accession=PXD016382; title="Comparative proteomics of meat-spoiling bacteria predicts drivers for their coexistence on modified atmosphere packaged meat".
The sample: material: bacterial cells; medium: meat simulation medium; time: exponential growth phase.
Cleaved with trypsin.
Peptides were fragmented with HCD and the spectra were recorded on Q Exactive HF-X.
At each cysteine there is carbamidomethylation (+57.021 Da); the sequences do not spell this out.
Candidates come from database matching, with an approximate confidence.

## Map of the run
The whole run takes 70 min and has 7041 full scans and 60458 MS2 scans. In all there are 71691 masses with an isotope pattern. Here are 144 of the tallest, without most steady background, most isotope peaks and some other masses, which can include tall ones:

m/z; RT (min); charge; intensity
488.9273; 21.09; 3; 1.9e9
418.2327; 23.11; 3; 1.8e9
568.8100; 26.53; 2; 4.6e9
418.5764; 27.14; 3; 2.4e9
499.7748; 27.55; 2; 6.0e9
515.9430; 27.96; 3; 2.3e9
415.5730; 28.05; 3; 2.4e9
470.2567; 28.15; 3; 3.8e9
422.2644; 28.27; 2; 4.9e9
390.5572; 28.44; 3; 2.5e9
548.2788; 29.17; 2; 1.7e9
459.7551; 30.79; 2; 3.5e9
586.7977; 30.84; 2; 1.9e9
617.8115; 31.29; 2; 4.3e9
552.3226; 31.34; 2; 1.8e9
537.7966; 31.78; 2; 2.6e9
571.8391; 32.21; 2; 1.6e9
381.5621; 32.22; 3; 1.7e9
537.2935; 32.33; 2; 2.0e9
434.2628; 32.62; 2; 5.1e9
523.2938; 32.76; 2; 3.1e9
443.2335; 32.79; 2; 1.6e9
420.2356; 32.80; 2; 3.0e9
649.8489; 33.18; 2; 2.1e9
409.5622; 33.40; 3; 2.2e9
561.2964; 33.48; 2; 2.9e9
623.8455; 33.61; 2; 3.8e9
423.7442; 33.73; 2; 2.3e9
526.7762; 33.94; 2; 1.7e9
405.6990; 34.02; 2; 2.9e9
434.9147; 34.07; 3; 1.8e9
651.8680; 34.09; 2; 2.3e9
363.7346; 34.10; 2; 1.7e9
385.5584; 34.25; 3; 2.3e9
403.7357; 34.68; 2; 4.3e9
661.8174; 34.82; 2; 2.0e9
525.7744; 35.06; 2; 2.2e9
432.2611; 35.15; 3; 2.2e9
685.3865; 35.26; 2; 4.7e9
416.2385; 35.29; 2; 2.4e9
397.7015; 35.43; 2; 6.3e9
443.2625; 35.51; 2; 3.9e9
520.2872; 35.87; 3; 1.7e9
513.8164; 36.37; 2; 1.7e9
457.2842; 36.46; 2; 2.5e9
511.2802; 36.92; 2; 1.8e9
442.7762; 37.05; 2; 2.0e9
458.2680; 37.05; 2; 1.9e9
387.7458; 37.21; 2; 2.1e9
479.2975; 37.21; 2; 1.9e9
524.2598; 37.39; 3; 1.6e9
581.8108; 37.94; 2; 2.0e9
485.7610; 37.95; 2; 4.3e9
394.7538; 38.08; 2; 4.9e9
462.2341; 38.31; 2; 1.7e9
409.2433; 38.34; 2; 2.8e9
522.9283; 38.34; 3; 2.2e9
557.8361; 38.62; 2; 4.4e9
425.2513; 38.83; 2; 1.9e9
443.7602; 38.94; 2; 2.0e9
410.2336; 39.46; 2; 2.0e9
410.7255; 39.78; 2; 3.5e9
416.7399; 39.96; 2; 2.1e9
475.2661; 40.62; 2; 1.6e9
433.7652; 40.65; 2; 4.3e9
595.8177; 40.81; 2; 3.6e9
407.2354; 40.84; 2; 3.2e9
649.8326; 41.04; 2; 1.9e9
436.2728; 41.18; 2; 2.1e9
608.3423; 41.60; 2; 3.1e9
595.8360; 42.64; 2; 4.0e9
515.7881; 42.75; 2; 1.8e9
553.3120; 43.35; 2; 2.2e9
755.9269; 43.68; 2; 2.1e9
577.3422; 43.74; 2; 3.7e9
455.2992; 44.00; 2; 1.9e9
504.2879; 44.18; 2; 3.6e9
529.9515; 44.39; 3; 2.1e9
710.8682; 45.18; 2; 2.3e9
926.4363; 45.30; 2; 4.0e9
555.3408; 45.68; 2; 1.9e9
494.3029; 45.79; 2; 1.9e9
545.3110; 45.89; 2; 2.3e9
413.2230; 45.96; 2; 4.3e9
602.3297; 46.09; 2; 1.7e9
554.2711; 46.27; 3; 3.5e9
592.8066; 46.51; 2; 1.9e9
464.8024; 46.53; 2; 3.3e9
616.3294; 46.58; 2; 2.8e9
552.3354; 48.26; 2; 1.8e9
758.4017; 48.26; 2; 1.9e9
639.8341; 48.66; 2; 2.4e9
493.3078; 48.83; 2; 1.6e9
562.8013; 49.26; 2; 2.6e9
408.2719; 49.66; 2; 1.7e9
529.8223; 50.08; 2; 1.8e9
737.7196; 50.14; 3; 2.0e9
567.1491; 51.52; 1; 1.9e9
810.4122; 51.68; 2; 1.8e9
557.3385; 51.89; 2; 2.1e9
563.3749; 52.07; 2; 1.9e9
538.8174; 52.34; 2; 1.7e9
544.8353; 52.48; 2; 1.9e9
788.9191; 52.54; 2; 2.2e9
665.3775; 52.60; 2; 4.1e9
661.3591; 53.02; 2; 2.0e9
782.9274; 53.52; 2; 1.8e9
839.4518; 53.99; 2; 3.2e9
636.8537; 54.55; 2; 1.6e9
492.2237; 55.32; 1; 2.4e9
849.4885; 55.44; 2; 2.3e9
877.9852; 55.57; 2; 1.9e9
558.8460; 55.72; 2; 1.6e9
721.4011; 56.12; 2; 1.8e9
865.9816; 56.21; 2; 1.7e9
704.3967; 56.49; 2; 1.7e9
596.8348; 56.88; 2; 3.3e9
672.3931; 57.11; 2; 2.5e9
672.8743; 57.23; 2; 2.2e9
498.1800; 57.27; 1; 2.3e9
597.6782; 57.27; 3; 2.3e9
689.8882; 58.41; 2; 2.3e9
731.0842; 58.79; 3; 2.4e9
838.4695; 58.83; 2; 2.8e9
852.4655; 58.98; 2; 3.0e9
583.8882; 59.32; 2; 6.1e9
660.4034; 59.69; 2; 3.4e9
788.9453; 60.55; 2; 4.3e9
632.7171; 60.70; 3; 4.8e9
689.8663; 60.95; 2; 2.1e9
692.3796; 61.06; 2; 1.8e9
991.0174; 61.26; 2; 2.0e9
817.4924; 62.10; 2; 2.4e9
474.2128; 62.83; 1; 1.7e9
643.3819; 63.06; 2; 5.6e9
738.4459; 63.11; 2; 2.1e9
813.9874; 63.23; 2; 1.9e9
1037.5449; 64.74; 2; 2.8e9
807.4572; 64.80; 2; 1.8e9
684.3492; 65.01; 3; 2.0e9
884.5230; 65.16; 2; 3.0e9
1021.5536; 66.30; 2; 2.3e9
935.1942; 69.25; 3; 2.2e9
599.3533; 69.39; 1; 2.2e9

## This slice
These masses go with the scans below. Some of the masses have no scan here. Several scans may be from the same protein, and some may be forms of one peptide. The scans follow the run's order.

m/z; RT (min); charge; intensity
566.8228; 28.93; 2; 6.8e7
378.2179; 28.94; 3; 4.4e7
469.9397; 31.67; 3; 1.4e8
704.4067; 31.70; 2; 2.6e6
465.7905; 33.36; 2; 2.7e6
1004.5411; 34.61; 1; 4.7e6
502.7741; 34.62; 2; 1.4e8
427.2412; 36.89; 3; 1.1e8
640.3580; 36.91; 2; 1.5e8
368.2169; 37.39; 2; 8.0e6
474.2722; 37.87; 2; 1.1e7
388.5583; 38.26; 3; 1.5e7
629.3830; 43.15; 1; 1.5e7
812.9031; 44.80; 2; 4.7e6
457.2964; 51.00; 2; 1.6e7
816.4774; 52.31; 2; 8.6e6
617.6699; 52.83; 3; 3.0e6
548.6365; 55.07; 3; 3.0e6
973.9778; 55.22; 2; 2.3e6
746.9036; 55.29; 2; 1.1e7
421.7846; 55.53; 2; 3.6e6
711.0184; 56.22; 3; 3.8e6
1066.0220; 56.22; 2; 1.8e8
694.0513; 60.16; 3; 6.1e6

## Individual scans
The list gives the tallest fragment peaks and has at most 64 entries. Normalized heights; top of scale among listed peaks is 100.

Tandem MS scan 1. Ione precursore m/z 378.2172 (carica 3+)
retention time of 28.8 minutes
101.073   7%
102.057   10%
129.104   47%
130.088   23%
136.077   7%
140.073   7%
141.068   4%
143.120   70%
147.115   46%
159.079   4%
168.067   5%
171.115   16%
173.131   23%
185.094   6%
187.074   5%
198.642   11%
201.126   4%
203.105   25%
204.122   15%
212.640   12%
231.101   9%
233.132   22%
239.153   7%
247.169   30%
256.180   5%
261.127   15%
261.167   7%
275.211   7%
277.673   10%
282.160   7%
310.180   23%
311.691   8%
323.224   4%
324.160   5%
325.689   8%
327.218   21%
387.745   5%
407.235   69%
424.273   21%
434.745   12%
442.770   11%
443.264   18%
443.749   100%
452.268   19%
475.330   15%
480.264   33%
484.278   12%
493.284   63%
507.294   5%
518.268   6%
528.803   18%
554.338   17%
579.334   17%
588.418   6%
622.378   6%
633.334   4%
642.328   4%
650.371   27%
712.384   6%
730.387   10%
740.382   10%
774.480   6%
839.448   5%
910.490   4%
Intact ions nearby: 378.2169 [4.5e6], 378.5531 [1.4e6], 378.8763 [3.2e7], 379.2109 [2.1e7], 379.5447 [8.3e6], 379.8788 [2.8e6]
Annotation: 147.115 = y1 +K, 275.211 = y2 +K, 475.330 = y4 +SL, 588.418 = y5 +L, 774.480 = y7 +GE, 387.745 = y7²⁺, 231.101 = b2 +TE, 129.104 = y1-H2O, 130.088 = y1-NH3, 442.770 = y8-H2O²⁺, 443.264 = y8-NH3²⁺, 507.294 = y9-H2O²⁺, 203.105 = a2, 101.073 = immonium Q, 102.057 = immonium E
Putative IDs:
1. TEQGELSLKK | 0.99
Protein: Biotin carboxyl carrier protein of acetyl-CoA carboxylase (accB, A0A1D2L755)

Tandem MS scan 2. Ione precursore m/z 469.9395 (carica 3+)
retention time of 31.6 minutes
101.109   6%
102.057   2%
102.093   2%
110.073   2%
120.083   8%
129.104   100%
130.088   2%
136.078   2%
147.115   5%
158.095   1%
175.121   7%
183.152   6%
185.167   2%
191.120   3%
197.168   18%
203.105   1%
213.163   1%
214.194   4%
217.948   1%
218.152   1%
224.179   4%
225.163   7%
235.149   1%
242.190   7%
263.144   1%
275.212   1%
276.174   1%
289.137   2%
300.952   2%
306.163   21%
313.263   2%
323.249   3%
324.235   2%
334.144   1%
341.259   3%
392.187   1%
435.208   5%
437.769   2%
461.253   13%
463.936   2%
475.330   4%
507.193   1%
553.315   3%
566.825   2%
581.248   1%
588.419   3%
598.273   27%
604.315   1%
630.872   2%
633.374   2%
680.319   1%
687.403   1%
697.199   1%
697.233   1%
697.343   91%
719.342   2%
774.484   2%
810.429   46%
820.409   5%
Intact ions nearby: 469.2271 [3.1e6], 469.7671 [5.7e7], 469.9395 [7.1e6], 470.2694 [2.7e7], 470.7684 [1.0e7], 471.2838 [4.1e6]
Relative to scan 1, the neutral mass is about 275.17 Da heavier. The peaks in common include that scan's y1, y2, y4, y5 and y7.
Annotation: 147.115 = y1 +K, 275.212 = y2 +K, 475.330 = y4 +SL, 588.419 = y5 +L, 774.484 = y7 +GE, 566.825 = y10²⁺ +TEQ, 630.872 = y11²⁺ +K, 276.174 = b2 +FK, 129.104 = y1-H2O, 130.088 = y1-NH3, 463.936 = precursor-H2O³⁺, 101.109 = immonium K, 102.057 = immonium E, 120.083 = immonium F
Putative IDs:
1. FKTEQGELSLKK | 0.90
Protein: Biotin carboxyl carrier protein of acetyl-CoA carboxylase (accB, A0A1D2L755)
Likely co-fragmented peptide: KIVYEMR, charge 2, m/z 469.77; its peaks: 175.121 = y1, 242.190 = b2, 306.163 = y2, 341.259 = b3, 435.208 = y3, 598.273 = y4, 633.374 = b5, 697.343 = y5, 810.429 = y6

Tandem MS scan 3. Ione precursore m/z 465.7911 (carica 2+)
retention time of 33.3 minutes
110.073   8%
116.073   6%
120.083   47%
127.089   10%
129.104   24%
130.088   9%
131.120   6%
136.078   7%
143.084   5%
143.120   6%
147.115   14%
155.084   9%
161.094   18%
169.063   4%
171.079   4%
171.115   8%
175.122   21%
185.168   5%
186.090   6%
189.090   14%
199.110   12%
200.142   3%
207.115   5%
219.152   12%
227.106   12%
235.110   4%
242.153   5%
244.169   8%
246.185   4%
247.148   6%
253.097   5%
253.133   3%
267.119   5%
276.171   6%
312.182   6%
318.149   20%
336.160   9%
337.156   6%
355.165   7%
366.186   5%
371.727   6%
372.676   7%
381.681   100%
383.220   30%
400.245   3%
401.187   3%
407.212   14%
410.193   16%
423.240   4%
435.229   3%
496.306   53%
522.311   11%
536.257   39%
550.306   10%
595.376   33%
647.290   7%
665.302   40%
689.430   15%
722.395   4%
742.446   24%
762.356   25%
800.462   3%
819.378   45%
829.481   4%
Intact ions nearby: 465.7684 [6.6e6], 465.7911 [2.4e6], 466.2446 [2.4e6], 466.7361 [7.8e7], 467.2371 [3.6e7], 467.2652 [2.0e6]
Annotation: 147.115 = y1 +K, 246.185 = y2 +V, 689.430 = y7, 242.153 = b2 +IQ, 130.088 = y1-NH3, 800.462 = y8-NH3, 400.245 = y8-H2O²⁺
Putative IDs:
1. IQTATGIVK | 0.90
Protein: Putative permease (BTBSAS_100009, A0A2X0QY45)

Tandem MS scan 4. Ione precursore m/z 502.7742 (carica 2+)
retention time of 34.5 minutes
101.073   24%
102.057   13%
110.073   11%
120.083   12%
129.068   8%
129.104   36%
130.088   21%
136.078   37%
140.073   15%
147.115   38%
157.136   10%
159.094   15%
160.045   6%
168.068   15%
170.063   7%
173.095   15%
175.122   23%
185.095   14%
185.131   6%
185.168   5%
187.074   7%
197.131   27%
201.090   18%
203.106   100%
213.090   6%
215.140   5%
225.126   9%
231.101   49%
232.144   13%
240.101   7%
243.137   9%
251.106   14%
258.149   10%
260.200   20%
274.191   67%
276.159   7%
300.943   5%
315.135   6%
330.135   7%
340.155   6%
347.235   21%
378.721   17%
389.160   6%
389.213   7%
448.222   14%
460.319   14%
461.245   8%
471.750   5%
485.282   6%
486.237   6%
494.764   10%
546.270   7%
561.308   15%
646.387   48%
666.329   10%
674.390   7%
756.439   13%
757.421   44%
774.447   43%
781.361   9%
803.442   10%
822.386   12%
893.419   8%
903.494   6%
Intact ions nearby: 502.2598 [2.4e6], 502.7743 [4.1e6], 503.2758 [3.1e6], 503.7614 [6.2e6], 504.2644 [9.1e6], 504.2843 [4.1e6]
Relative to scan 1, this peptide measures about 128.10 Da lighter. Shared peaks include that scan's b2 and y1. Moved by the same mass: scan 1's y4 to 347.235 (y3 here), y5 to 460.319 (y4 here), y7 to 646.387 (y6 here).
Annotation: 147.115 = y1 +K, 260.200 = y2 +L, 347.235 = y3 +S, 460.319 = y4 +L, 646.387 = y6 +GE, 774.447 = y7 +Q, 903.494 = y8 +E, 231.101 = b2 +TE, 129.104 = y1-H2O, 130.088 = y1-NH3, 756.439 = y7-H2O, 757.421 = y7-NH3, 378.721 = y7-H2O²⁺, 213.090 = b2-H2O, 203.106 = a2, 187.074 = internal GE, 215.140 = internal EL-CO, 225.126 = internal EL-H2O, 243.137 = internal EL, 315.135 = internal EQG, 101.073 = immonium Q, 102.057 = immonium E
Putative IDs:
1. TEQGELSLK | 0.99
Protein: Biotin carboxyl carrier protein of acetyl-CoA carboxylase (accB, A0A1D2L755)
Likely co-fragmented peptide: IAFEQAGDR, charge 2, m/z 503.76; its peaks: 175.122 = y1, 185.131 = b2, 461.245 = b4, 546.270 = y5, 822.386 = y7, 893.419 = y8

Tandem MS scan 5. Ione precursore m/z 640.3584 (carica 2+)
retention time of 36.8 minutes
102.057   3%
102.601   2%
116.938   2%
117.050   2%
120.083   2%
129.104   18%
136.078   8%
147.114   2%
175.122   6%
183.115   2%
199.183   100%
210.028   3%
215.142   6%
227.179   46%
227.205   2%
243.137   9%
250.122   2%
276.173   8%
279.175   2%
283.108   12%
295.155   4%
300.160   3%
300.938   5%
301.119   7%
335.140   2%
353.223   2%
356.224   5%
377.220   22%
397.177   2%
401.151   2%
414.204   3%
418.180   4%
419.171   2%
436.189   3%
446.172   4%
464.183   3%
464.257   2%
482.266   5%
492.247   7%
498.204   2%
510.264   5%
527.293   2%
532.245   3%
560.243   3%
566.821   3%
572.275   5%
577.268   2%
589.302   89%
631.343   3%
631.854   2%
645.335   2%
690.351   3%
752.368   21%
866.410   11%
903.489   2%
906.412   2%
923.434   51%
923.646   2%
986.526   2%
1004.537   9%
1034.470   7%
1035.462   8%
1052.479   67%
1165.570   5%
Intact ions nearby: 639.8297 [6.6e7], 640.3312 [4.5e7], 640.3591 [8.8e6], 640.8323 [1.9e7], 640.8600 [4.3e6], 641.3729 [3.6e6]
Against scan 2, this peptide measures about 128.09 Da lighter. The peaks in common include that scan's b2 and y1. Shifted by that mass, divided by the ion's charge: scan 2's y11²⁺ to 566.821 (y10²⁺ here).
Annotation: 147.114 = y1 +K, 903.489 = y8, 1004.537 = y9 +T, 566.821 = y10²⁺ +K, 276.173 = b2 +FK, 377.220 = b3 +T, 129.104 = y1-H2O, 986.526 = y9-H2O, 102.057 = immonium E, 120.083 = immonium F
Putative IDs:
1. FKTEQGELSLK | 0.90
Protein: Biotin carboxyl carrier protein of acetyl-CoA carboxylase (accB, A0A1D2L755)
Likely co-fragmented peptide: LLEGNYPDTTR, charge 2, m/z 639.83; its peaks: 175.122 = y1, 227.179 = b2, 356.224 = b3, 492.247 = y4, 589.302 = y5, 690.351 = b6, 752.368 = y6, 866.410 = y7, 923.434 = y8, 1052.479 = y9

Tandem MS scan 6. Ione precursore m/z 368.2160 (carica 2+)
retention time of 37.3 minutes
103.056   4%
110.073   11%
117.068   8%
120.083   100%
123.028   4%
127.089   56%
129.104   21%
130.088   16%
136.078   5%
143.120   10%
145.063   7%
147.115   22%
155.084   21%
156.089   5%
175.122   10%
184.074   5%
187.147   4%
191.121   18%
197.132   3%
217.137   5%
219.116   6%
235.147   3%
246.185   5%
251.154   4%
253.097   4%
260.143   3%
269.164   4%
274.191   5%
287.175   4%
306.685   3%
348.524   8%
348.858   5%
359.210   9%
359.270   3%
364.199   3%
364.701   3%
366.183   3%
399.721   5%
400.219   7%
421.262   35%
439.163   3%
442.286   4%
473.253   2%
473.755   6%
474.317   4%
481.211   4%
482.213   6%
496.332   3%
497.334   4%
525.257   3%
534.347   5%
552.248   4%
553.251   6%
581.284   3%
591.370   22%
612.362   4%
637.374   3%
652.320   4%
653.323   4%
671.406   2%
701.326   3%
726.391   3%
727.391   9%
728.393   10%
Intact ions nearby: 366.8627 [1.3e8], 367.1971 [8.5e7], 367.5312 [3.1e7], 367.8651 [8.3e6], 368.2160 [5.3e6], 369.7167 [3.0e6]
Annotation: 175.122 = y1 +R, 274.191 = y2 +V, 421.262 = y3 +F, 534.347 = y4 +I, 591.370 = y5 +G, 145.063 = b2 +GS, 184.074 = b3-H2O, 117.068 = a2, 359.210 = precursor-H2O²⁺, 120.083 = immonium F
Putative IDs:
1. GSGIFVR | 0.98
Protein: GntR family transcriptional regulator (yydK, A0A1D2KKU4)

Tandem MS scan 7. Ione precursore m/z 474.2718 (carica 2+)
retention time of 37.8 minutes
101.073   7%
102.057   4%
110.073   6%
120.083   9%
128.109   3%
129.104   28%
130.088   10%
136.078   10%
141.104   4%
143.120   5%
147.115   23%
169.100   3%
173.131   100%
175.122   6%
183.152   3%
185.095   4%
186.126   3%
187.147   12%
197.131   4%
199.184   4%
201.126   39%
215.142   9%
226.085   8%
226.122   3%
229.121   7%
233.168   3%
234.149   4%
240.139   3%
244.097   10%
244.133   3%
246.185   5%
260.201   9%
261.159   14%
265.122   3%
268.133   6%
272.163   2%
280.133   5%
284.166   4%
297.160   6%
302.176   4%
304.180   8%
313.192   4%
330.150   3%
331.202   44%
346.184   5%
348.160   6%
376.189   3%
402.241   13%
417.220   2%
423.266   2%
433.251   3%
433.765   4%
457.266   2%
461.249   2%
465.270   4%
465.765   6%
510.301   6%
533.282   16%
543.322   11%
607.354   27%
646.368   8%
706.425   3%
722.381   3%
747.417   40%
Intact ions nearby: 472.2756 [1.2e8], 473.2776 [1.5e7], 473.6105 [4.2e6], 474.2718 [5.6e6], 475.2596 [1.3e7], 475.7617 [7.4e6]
Annotation: 147.115 = y1 +K, 234.149 = y2 +S, 331.202 = y3 +P, 402.241 = y4 +A, 533.282 = y5 +M, 646.368 = y6 +L, 747.417 = y7 +T, 201.126 = b2 +TV, 302.176 = b3 +T, 129.104 = y1-H2O, 130.088 = y1-NH3, 313.192 = y3-H2O, 284.166 = b3-H2O, 173.131 = a2, 465.270 = precursor-H2O²⁺, 141.104 = internal AP-CO, 169.100 = internal AP, 185.095 = internal PS, 187.147 = internal TL-CO, 197.131 = internal TL-H2O, 215.142 = internal TL, 346.184 = internal TLM, 417.220 = internal TLMA
Putative IDs:
1. TVTLMAPSK | 0.99
Protein: cysteine-S-conjugate beta-lyase (CNY62_07520, A0A1D2L589)
Likely co-fragmented peptide: ENVPSYLK, charge 2, m/z 475.26; its peaks: 244.097 = b2, 260.201 = y2, 423.266 = y3, 510.301 = y4, 607.354 = y5, 706.425 = y6

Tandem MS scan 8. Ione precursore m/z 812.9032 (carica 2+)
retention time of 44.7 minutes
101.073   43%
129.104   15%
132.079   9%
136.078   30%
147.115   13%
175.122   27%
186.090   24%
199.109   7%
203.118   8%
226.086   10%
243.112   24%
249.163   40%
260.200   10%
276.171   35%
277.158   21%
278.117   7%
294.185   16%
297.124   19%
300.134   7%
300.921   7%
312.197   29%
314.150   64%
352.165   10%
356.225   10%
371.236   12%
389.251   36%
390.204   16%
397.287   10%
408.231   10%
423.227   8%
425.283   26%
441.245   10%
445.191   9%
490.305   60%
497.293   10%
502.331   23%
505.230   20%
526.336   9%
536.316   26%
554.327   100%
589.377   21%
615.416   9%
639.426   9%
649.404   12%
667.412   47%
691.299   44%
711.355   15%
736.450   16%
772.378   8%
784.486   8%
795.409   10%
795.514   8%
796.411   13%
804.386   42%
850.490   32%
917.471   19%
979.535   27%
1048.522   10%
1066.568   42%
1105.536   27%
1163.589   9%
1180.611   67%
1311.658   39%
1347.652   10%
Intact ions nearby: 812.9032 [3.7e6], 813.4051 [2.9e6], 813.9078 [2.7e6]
Annotation: 175.122 = y1 +R, 276.171 = y2 +T, 490.305 = y4 +TI, 589.377 = y5 +V, 736.450 = y6 +F, 850.490 = y7 +N, 979.535 = y8 +E, 1066.568 = y9 +S, 1180.611 = y10 +N, 1311.658 = y11 +M, 186.090 = b2 +AN, 314.150 = b3 +Q, 445.191 = b4 +M, 1163.589 = y10-NH3, 711.355 = y12-H2O²⁺, 297.124 = b3-NH3, 804.386 = precursor-NH3²⁺, 243.112 = internal NQ, 101.073 = immonium Q
Putative IDs:
1. ANQMNSENFVTITR | 0.99
Protein: Polyketide cyclase (CNY62_03600, A0A291BWF3)

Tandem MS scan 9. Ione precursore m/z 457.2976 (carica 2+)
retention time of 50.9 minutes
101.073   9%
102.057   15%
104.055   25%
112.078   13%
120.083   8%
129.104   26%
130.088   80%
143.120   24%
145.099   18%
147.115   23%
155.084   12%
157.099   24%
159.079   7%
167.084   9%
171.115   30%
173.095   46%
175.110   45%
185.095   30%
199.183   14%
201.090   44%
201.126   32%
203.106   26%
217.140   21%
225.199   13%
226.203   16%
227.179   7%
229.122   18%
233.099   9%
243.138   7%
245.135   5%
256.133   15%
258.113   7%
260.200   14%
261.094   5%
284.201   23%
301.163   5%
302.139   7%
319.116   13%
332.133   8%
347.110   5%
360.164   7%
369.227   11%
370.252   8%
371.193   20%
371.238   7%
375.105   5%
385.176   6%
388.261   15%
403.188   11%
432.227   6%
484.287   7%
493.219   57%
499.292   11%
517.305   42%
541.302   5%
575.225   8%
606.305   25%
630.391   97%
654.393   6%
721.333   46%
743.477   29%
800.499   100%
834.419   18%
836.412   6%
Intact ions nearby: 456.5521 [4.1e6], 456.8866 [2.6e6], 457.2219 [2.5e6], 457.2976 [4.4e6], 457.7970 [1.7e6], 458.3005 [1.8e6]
Annotation: 147.115 = y1 +K, 260.200 = y2 +L, 388.261 = y3 +Q, 517.305 = y4 +E, 630.391 = y5 +L, 743.477 = y6 +I, 800.499 = y7 +G, 171.115 = b2 +LG, 284.201 = b3 +I, 654.393 = b6 +LEQ, 129.104 = y1-H2O, 130.088 = y1-NH3, 370.252 = y3-H2O, 371.238 = y3-NH3, 499.292 = y4-H2O, 143.120 = a2, 484.287 = internal ILEQ, 101.073 = immonium Q, 102.057 = immonium E
Putative IDs:
1. LGILEQLK | 0.99
Protein: Polyketide cyclase (CNY62_03600, A0A291BWF3)

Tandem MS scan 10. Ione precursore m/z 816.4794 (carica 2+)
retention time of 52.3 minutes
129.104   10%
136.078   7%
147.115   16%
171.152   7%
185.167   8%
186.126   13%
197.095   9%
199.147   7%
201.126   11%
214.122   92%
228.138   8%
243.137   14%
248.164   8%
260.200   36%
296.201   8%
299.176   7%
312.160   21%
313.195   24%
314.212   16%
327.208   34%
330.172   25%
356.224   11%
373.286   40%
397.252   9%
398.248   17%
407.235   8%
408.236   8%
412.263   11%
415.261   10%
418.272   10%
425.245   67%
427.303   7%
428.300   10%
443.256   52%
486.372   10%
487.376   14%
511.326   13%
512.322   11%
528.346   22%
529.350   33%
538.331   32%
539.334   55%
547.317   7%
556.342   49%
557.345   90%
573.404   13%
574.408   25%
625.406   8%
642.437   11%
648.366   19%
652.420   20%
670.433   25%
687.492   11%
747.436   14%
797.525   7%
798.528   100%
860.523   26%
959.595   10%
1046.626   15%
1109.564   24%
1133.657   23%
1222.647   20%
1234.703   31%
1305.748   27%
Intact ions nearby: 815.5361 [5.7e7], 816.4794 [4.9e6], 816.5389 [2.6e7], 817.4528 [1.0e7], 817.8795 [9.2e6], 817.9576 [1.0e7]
Annotation: 147.115 = y1 +K, 248.164 = y2 +T, 418.272 = y4 +GI, 547.317 = y5 +E, 648.366 = y6 +T, 747.436 = y7 +V, 860.523 = y8 +L, 959.595 = y9 +V, 1046.626 = y10 +S, 1133.657 = y11 +S, 1234.703 = y12 +T, 1305.748 = y13 +A, 214.122 = b2 +VN, 327.208 = b3 +I, 398.248 = b4 +A, 129.104 = y1-H2O, 197.095 = b2-NH3, 186.126 = a2, 296.201 = internal LVT-H2O, 299.176 = internal NIA, 312.160 = internal VTE-H2O, 314.212 = internal LVT, 330.172 = internal VTE, 443.256 = internal LVTE
Putative IDs:
1. VNIATSSVLVTEGITK | 0.99
Protein: cysteine-S-conjugate beta-lyase (CNY62_07520, A0A1D2L589)
Likely co-fragmented peptide: VVNVIGNAYLEDTVK, charge 2, m/z 817.46; its peaks: 199.147 = b2, 313.195 = b3, 412.263 = b4, 1109.564 = y10, 1222.647 = y11

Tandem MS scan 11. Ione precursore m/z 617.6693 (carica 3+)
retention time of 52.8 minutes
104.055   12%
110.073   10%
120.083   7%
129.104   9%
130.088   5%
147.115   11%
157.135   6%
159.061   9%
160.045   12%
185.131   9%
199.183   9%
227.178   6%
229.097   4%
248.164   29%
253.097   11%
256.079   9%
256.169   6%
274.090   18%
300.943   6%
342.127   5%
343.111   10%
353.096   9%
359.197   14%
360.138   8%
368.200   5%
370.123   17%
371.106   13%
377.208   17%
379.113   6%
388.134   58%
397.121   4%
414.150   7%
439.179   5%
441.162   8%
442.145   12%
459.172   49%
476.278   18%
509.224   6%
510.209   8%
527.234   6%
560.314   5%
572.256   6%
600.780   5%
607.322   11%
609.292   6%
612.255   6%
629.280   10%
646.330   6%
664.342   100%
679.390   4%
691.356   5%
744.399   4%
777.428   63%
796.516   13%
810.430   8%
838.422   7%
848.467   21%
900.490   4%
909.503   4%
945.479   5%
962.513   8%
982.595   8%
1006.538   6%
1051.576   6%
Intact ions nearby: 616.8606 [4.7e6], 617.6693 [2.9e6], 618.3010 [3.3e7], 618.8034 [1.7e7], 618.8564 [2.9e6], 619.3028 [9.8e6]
Annotation: 147.115 = y1 +K, 560.314 = y5, 691.356 = y6 +M, 838.422 = y7 +F, 744.399 = b7, 900.490 = b9 +VG, 129.104 = y1-H2O, 130.088 = y1-NH3, 104.055 = immonium M, 120.083 = immonium F
Putative IDs:
1. SGTKLEQVGIFMANEVK | 0.85
Protein: Polyketide cyclase (CNY62_03600, A0A291BWF3)

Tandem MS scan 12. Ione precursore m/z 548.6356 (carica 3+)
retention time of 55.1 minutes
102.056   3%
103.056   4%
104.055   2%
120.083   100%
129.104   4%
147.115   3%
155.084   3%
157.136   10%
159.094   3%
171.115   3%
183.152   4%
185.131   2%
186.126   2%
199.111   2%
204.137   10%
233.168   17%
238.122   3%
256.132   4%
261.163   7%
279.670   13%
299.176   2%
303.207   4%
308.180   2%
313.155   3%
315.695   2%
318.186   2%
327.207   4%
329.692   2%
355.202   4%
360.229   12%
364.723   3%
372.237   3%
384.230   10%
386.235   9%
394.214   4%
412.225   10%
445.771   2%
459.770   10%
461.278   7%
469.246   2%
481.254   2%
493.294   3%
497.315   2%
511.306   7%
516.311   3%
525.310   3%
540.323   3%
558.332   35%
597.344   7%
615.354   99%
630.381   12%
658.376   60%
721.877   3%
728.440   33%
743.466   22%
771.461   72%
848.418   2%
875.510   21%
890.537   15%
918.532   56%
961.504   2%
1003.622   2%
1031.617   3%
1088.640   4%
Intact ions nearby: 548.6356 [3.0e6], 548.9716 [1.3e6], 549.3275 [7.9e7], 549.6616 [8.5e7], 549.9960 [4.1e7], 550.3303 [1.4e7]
Annotation: 147.115 = y1 +K, 848.418 = y6, 961.504 = y7 +L, 481.254 = y7²⁺, 185.131 = b2 +AI, 384.230 = b4 +QA, 129.104 = y1-H2O, 721.877 = y11-NH3²⁺, 157.136 = a2, 159.094 = immonium W
Putative IDs:
1. AIQAWLLSHYQWK | 0.90
Protein: cysteine-S-conjugate beta-lyase (CNY62_07520, A0A1D2L589)
Likely co-fragmented peptide: RPIGSFIFLGPTGVGK, charge 3, m/z 549.33; its peaks: 204.137 = y2, 303.207 = y3, 360.229 = y4, 461.278 = y5, 511.306 = b5, 558.332 = y6, 615.354 = y7, 658.376 = b6, 728.440 = y8, 771.461 = b7, 875.510 = y9, 918.532 = b8, 1031.617 = b9, 1088.640 = b10

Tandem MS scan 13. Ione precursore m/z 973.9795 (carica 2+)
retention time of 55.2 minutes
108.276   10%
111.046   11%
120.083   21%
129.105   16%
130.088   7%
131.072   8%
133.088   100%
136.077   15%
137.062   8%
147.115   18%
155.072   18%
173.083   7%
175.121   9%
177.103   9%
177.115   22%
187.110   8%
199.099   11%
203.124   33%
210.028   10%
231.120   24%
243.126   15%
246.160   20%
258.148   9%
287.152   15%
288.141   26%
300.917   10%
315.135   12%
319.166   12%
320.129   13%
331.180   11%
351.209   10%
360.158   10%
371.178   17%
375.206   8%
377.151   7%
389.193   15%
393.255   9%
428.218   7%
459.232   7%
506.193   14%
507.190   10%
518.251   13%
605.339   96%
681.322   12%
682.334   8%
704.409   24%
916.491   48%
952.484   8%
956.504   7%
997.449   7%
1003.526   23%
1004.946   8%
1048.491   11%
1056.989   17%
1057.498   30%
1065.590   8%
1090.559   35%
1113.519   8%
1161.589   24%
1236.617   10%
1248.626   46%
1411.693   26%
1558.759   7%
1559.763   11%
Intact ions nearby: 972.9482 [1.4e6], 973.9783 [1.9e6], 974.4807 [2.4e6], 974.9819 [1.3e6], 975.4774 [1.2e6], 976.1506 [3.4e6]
Annotation: 147.115 = y1 +K, 393.255 = y3 +FV, 605.339 = y5 +PD, 704.409 = y6 +V, 916.491 = y8 +PD, 1003.526 = y9 +S, 1090.559 = y10 +S, 1161.589 = y11 +A, 1248.626 = y12 +S, 1411.693 = y13 +Y, 1558.759 = y14 +F, 231.120 = b2 +MV, 288.141 = b3 +G, 389.193 = b4 +T, 129.105 = y1-H2O, 130.088 = y1-NH3, 371.178 = b4-H2O, 518.251 = b5-H2O, 681.322 = b6-H2O, 203.124 = a2, 258.148 = internal VGT, 360.158 = internal PDF, 459.232 = internal VPDF, 120.083 = immonium F, 136.077 = immonium Y, 1559.763 = y14 isotope
Putative IDs:
1. MVGTFYSASSPDVPDFVK | 0.99
Protein: Biotin carboxyl carrier protein of acetyl-CoA carboxylase (accB, A0A1D2L755)

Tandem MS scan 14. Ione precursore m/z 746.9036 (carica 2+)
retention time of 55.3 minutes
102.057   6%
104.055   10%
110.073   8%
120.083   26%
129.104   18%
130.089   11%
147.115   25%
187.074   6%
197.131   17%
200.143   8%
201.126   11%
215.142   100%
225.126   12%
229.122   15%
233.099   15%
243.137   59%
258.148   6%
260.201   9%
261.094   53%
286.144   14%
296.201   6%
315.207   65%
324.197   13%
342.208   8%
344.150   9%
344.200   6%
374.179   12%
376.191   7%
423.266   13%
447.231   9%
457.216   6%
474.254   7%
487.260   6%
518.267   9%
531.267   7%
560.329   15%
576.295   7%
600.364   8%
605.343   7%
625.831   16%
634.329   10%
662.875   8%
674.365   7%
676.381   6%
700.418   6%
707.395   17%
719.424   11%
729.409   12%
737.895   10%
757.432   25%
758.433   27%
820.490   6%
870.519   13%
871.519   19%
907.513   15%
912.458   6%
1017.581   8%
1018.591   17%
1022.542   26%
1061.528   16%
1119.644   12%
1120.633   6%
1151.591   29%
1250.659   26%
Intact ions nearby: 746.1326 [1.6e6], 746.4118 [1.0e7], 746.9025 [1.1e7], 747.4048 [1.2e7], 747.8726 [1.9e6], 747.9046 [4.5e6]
Annotation: 147.115 = y1 +K, 260.201 = y2 +L, 423.266 = y3 +Y, 560.329 = y4 +H, 707.395 = y5 +F, 820.490 = y6 +I, 907.513 = y7 +S, 1022.542 = y8 +D, 1151.591 = y9 +E, 576.295 = y9²⁺, 1250.659 = y10 +V, 625.831 = y10²⁺, 243.137 = b2 +EI, 342.208 = b3 +V, 129.104 = y1-H2O, 130.089 = y1-NH3, 225.126 = b2-H2O, 324.197 = b3-H2O, 102.057 = a1, 215.142 = a2, 737.895 = precursor-H2O²⁺, 201.126 = internal SI, 229.122 = internal VE, 344.150 = internal VED, 110.073 = immonium H, 120.083 = immonium F
Putative IDs:
1. EIVEDSIFHYLK | 0.90
Protein: GntR family transcriptional regulator (yydK, A0A1D2KKU4)
Likely co-fragmented peptide: MELTFLGTGAGVPAK, charge 2, m/z 746.41; its peaks: 261.094 = b2, 315.207 = y3, 374.179 = b3, 757.432 = y9, 870.519 = y10, 1017.581 = y11

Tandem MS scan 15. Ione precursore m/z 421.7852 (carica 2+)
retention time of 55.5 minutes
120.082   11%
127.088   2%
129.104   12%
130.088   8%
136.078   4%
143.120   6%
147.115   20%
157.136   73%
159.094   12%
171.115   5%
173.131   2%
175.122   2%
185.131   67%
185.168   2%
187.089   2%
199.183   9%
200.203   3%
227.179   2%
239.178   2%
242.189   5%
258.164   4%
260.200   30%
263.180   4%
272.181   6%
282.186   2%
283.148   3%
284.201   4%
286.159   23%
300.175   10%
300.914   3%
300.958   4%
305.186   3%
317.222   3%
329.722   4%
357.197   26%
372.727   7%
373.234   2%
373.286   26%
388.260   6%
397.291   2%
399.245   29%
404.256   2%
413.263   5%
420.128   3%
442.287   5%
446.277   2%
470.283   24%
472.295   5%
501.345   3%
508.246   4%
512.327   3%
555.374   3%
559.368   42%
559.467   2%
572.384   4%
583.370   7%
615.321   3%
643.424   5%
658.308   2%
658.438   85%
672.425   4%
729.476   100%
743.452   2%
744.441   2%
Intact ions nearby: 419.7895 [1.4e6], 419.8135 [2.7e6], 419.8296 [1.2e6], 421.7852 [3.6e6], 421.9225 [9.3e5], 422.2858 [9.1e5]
Annotation: 147.115 = y1 +K, 260.200 = y2 +L, 373.286 = y3 +I, 729.476 = y6 +KMP, 242.189 = b2 +IK, 373.234 = b3 +M, 470.283 = b4 +P, 583.370 = b5 +I, 129.104 = y1-H2O, 130.088 = y1-NH3, 442.287 = a4, 555.374 = a5, 357.197 = internal KMP
Putative IDs:
1. IKMPILK | 0.85
Protein: SRPBCC domain-containing protein (RAK27_02930, A0AAW9JZM3, Carnobacterium maltaromaticum)

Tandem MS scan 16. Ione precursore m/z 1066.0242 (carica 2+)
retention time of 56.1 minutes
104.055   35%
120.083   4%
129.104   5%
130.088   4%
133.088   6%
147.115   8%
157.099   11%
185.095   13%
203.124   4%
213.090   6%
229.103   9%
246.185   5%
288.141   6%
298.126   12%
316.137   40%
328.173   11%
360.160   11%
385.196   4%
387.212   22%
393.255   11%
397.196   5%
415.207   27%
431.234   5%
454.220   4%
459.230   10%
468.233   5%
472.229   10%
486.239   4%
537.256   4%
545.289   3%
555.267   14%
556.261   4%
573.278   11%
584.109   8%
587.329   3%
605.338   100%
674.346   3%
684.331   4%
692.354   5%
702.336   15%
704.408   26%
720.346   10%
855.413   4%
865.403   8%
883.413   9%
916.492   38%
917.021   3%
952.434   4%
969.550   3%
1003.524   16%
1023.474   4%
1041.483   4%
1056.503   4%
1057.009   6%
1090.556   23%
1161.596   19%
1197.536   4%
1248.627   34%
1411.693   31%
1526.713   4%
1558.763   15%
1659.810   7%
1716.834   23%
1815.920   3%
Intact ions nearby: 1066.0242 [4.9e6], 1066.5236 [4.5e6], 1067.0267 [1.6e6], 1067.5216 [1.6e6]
Relative to scan 13, the neutral mass is about 184.09 Da heavier. The peaks in common include that scan's y6, y8, y9, y10, y11, y12, y13 and y14. Moved by the same mass: that scan's b2 to 415.207 (b4 here), b3 to 472.229 (b5 here), b4 to 573.278 (b6 here).
Annotation: 147.115 = y1 +K, 246.185 = y2 +V, 393.255 = y3 +F, 605.338 = y5 +PD, 704.408 = y6 +V, 916.492 = y8 +PD, 1003.524 = y9 +S, 1090.556 = y10 +S, 1161.596 = y11 +A, 1248.627 = y12 +S, 1411.693 = y13 +Y, 1558.763 = y14 +F, 1659.810 = y15 +T, 1716.834 = y16 +G, 1815.920 = y17 +V, 185.095 = b2 +SP, 316.137 = b3 +M, 415.207 = b4 +V, 472.229 = b5 +G, 573.278 = b6 +T, 720.346 = b7 +F, 883.413 = b8 +Y, 1041.483 = b10 +SA, 1526.713 = b15, 129.104 = y1-H2O, 130.088 = y1-NH3, 587.329 = y5-H2O, 298.126 = b3-H2O, 397.196 = b4-H2O, 454.220 = b5-H2O, 555.267 = b6-H2O, 702.336 = b7-H2O, 865.403 = b8-H2O, 952.434 = b9-H2O, 1023.474 = b10-H2O, 1197.536 = b12-H2O, 157.099 = a2, 288.141 = a3, 387.212 = a4, 692.354 = a7, 855.413 = a8, 1057.009 = precursor-H2O²⁺, 213.090 = internal PD, 229.103 = internal PM, 328.173 = internal PMV, 360.160 = internal PDF, 385.196 = internal PMVG, 459.230 = internal VPDF, 104.055 = immonium M, 120.083 = immonium F
Putative IDs:
1. SPMVGTFYSASSPDVPDFVK | 0.99
Protein: Biotin carboxyl carrier protein of acetyl-CoA carboxylase (accB, A0A1D2L755)

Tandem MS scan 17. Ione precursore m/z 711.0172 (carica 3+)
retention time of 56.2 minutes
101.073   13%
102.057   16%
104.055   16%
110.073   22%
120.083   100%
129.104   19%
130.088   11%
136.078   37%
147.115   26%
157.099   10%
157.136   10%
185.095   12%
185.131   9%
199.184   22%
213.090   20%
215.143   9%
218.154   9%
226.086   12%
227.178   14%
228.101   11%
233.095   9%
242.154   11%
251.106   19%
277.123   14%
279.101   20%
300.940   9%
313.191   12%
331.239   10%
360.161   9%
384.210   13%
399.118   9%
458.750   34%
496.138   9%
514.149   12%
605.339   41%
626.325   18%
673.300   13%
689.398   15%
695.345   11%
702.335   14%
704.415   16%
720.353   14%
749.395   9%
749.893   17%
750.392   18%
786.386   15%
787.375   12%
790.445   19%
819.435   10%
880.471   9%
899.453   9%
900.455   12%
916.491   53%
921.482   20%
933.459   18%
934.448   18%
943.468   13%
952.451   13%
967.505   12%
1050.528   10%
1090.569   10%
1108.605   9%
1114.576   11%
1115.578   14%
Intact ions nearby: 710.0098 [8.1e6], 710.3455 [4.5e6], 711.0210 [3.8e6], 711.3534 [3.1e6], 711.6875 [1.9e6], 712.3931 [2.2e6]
The same neutral mass as scan 16, in a different charge state and at about the same time. Shared peaks include that scan's b2, b7, y1, y5, y6 and y8.
Annotation: 147.115 = y1 +K, 605.339 = y5, 704.415 = y6 +V, 819.435 = y7 +D, 916.491 = y8 +P, 458.750 = y8²⁺, 185.095 = b2 +SP, 720.353 = b7, 129.104 = y1-H2O, 130.088 = y1-NH3, 702.335 = b7-H2O, 157.099 = a2, 360.161 = internal PDF, 104.055 = immonium M, 120.083 = immonium F, 136.078 = immonium Y
Putative IDs:
1. SPMVGTFYSASSPDVPDFVK | 0.90
Protein: Biotin carboxyl carrier protein of acetyl-CoA carboxylase (accB, A0A1D2L755)

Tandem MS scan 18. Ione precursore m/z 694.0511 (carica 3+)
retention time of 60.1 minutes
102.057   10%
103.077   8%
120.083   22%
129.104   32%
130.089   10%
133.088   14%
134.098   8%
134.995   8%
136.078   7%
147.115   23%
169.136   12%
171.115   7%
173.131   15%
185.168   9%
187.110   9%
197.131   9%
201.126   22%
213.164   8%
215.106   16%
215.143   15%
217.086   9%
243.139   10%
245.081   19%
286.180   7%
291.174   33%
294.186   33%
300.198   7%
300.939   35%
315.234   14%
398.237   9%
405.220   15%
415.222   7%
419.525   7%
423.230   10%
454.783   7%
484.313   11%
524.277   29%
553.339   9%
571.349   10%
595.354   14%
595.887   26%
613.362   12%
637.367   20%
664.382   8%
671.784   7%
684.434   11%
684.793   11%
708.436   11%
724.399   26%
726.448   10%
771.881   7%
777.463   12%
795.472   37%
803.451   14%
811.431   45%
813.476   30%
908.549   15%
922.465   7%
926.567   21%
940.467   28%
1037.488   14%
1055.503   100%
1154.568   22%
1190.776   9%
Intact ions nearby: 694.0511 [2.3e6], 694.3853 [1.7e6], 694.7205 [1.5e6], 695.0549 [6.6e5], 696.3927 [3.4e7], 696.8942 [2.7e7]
Annotation: 147.115 = y1 +K, 294.186 = y2 +F, 423.230 = y3 +E, 524.277 = y4 +T, 637.367 = y5 +L, 724.399 = y6 +S, 811.431 = y7 +S, 940.467 = y8 +E, 1055.503 = y9 +D, 1154.568 = y10 +V, 243.139 = b2 +EI, 613.362 = b5 +KEI, 726.448 = b6 +I, 813.476 = b7 +S, 926.567 = b8 +L, 129.104 = y1-H2O, 130.089 = y1-NH3, 405.220 = y3-H2O, 922.465 = y8-H2O, 1037.488 = y9-H2O, 595.354 = b5-H2O, 708.436 = b6-H2O, 795.472 = b7-H2O, 398.237 = b7-H2O²⁺, 908.549 = b8-H2O, 454.783 = b8-H2O²⁺, 102.057 = a1, 215.143 = a2, 173.131 = internal IS-CO, 185.168 = internal LV-CO, 187.110 = internal VD-CO, 201.126 = internal IS, 213.164 = internal LV, 215.106 = internal VD, 217.086 = internal ES, 245.081 = internal DE, 300.198 = internal SLV, 415.222 = internal SLVD, 120.083 = immonium F
Putative IDs:
1. EIKEIISLVDESSLTEFK | 0.99
Protein: Biotin carboxyl carrier protein of acetyl-CoA carboxylase (accB, A0A1D2L755)

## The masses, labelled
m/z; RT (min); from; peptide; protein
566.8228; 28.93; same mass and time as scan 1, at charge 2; TEQGELSLKK; accB
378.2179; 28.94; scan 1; TEQGELSLKK; accB
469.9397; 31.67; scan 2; FKTEQGELSLKK; accB
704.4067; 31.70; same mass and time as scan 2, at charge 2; FKTEQGELSLKK; accB
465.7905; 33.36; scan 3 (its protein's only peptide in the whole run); IQTATGIVK; Putative permease (A0A2X0QY45) (rests on one peptide)
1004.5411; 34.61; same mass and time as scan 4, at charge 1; TEQGELSLK; accB
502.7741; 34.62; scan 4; TEQGELSLK; accB
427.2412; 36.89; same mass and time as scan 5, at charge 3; FKTEQGELSLK; accB
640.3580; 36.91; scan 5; FKTEQGELSLK; accB
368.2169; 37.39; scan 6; GSGIFVR; yydK
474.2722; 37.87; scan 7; TVTLMAPSK; cysteine-S-conjugate beta-lyase (A0A1D2L589)
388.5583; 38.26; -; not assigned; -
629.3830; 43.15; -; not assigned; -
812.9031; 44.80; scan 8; ANQMNSENFVTITR; Polyketide cyclase (A0A291BWF3)
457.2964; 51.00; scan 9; LGILEQLK; Polyketide cyclase (A0A291BWF3)
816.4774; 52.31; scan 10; VNIATSSVLVTEGITK; cysteine-S-conjugate beta-lyase (A0A1D2L589)
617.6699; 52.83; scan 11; SGTKLEQVGIFMANEVK; Polyketide cyclase (A0A291BWF3)
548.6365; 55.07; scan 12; AIQAWLLSHYQWK; cysteine-S-conjugate beta-lyase (A0A1D2L589)
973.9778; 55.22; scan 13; MVGTFYSASSPDVPDFVK; accB
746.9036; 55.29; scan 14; EIVEDSIFHYLK; yydK
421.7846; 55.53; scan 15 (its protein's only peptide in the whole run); IKMPILK; SRPBCC domain-containing protein (A0AAW9JZM3) (rests on one peptide)
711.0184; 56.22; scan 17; SPMVGTFYSASSPDVPDFVK; accB
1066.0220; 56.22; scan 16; SPMVGTFYSASSPDVPDFVK; accB
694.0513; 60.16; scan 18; EIKEIISLVDESSLTEFK; accB

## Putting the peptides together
- Scans 1, 2, 4, 5, 13, 16, 17 and 18: 7 peptides of Biotin carboxyl carrier protein of acetyl-CoA carboxylase (accB, A0A1D2L755). These scans cover residues 6-35 and 81-100 of its 154 residues.
- Scans 6 and 14: 2 peptides of GntR family transcriptional regulator (yydK, A0A1D2KKU4). These scans cover residues 61-67 and 152-163 of its 236 residues.
- Scans 7, 10 and 12: 3 peptides of cysteine-S-conjugate beta-lyase (CNY62_07520, A0A1D2L589). These scans cover residues 70-82, 223-231 and 361-376 of its 395 residues.
- Scans 8, 9 and 11: 3 peptides of Polyketide cyclase (CNY62_03600, A0A291BWF3). These scans cover residues 43-73 and 155-162 of its 166 residues.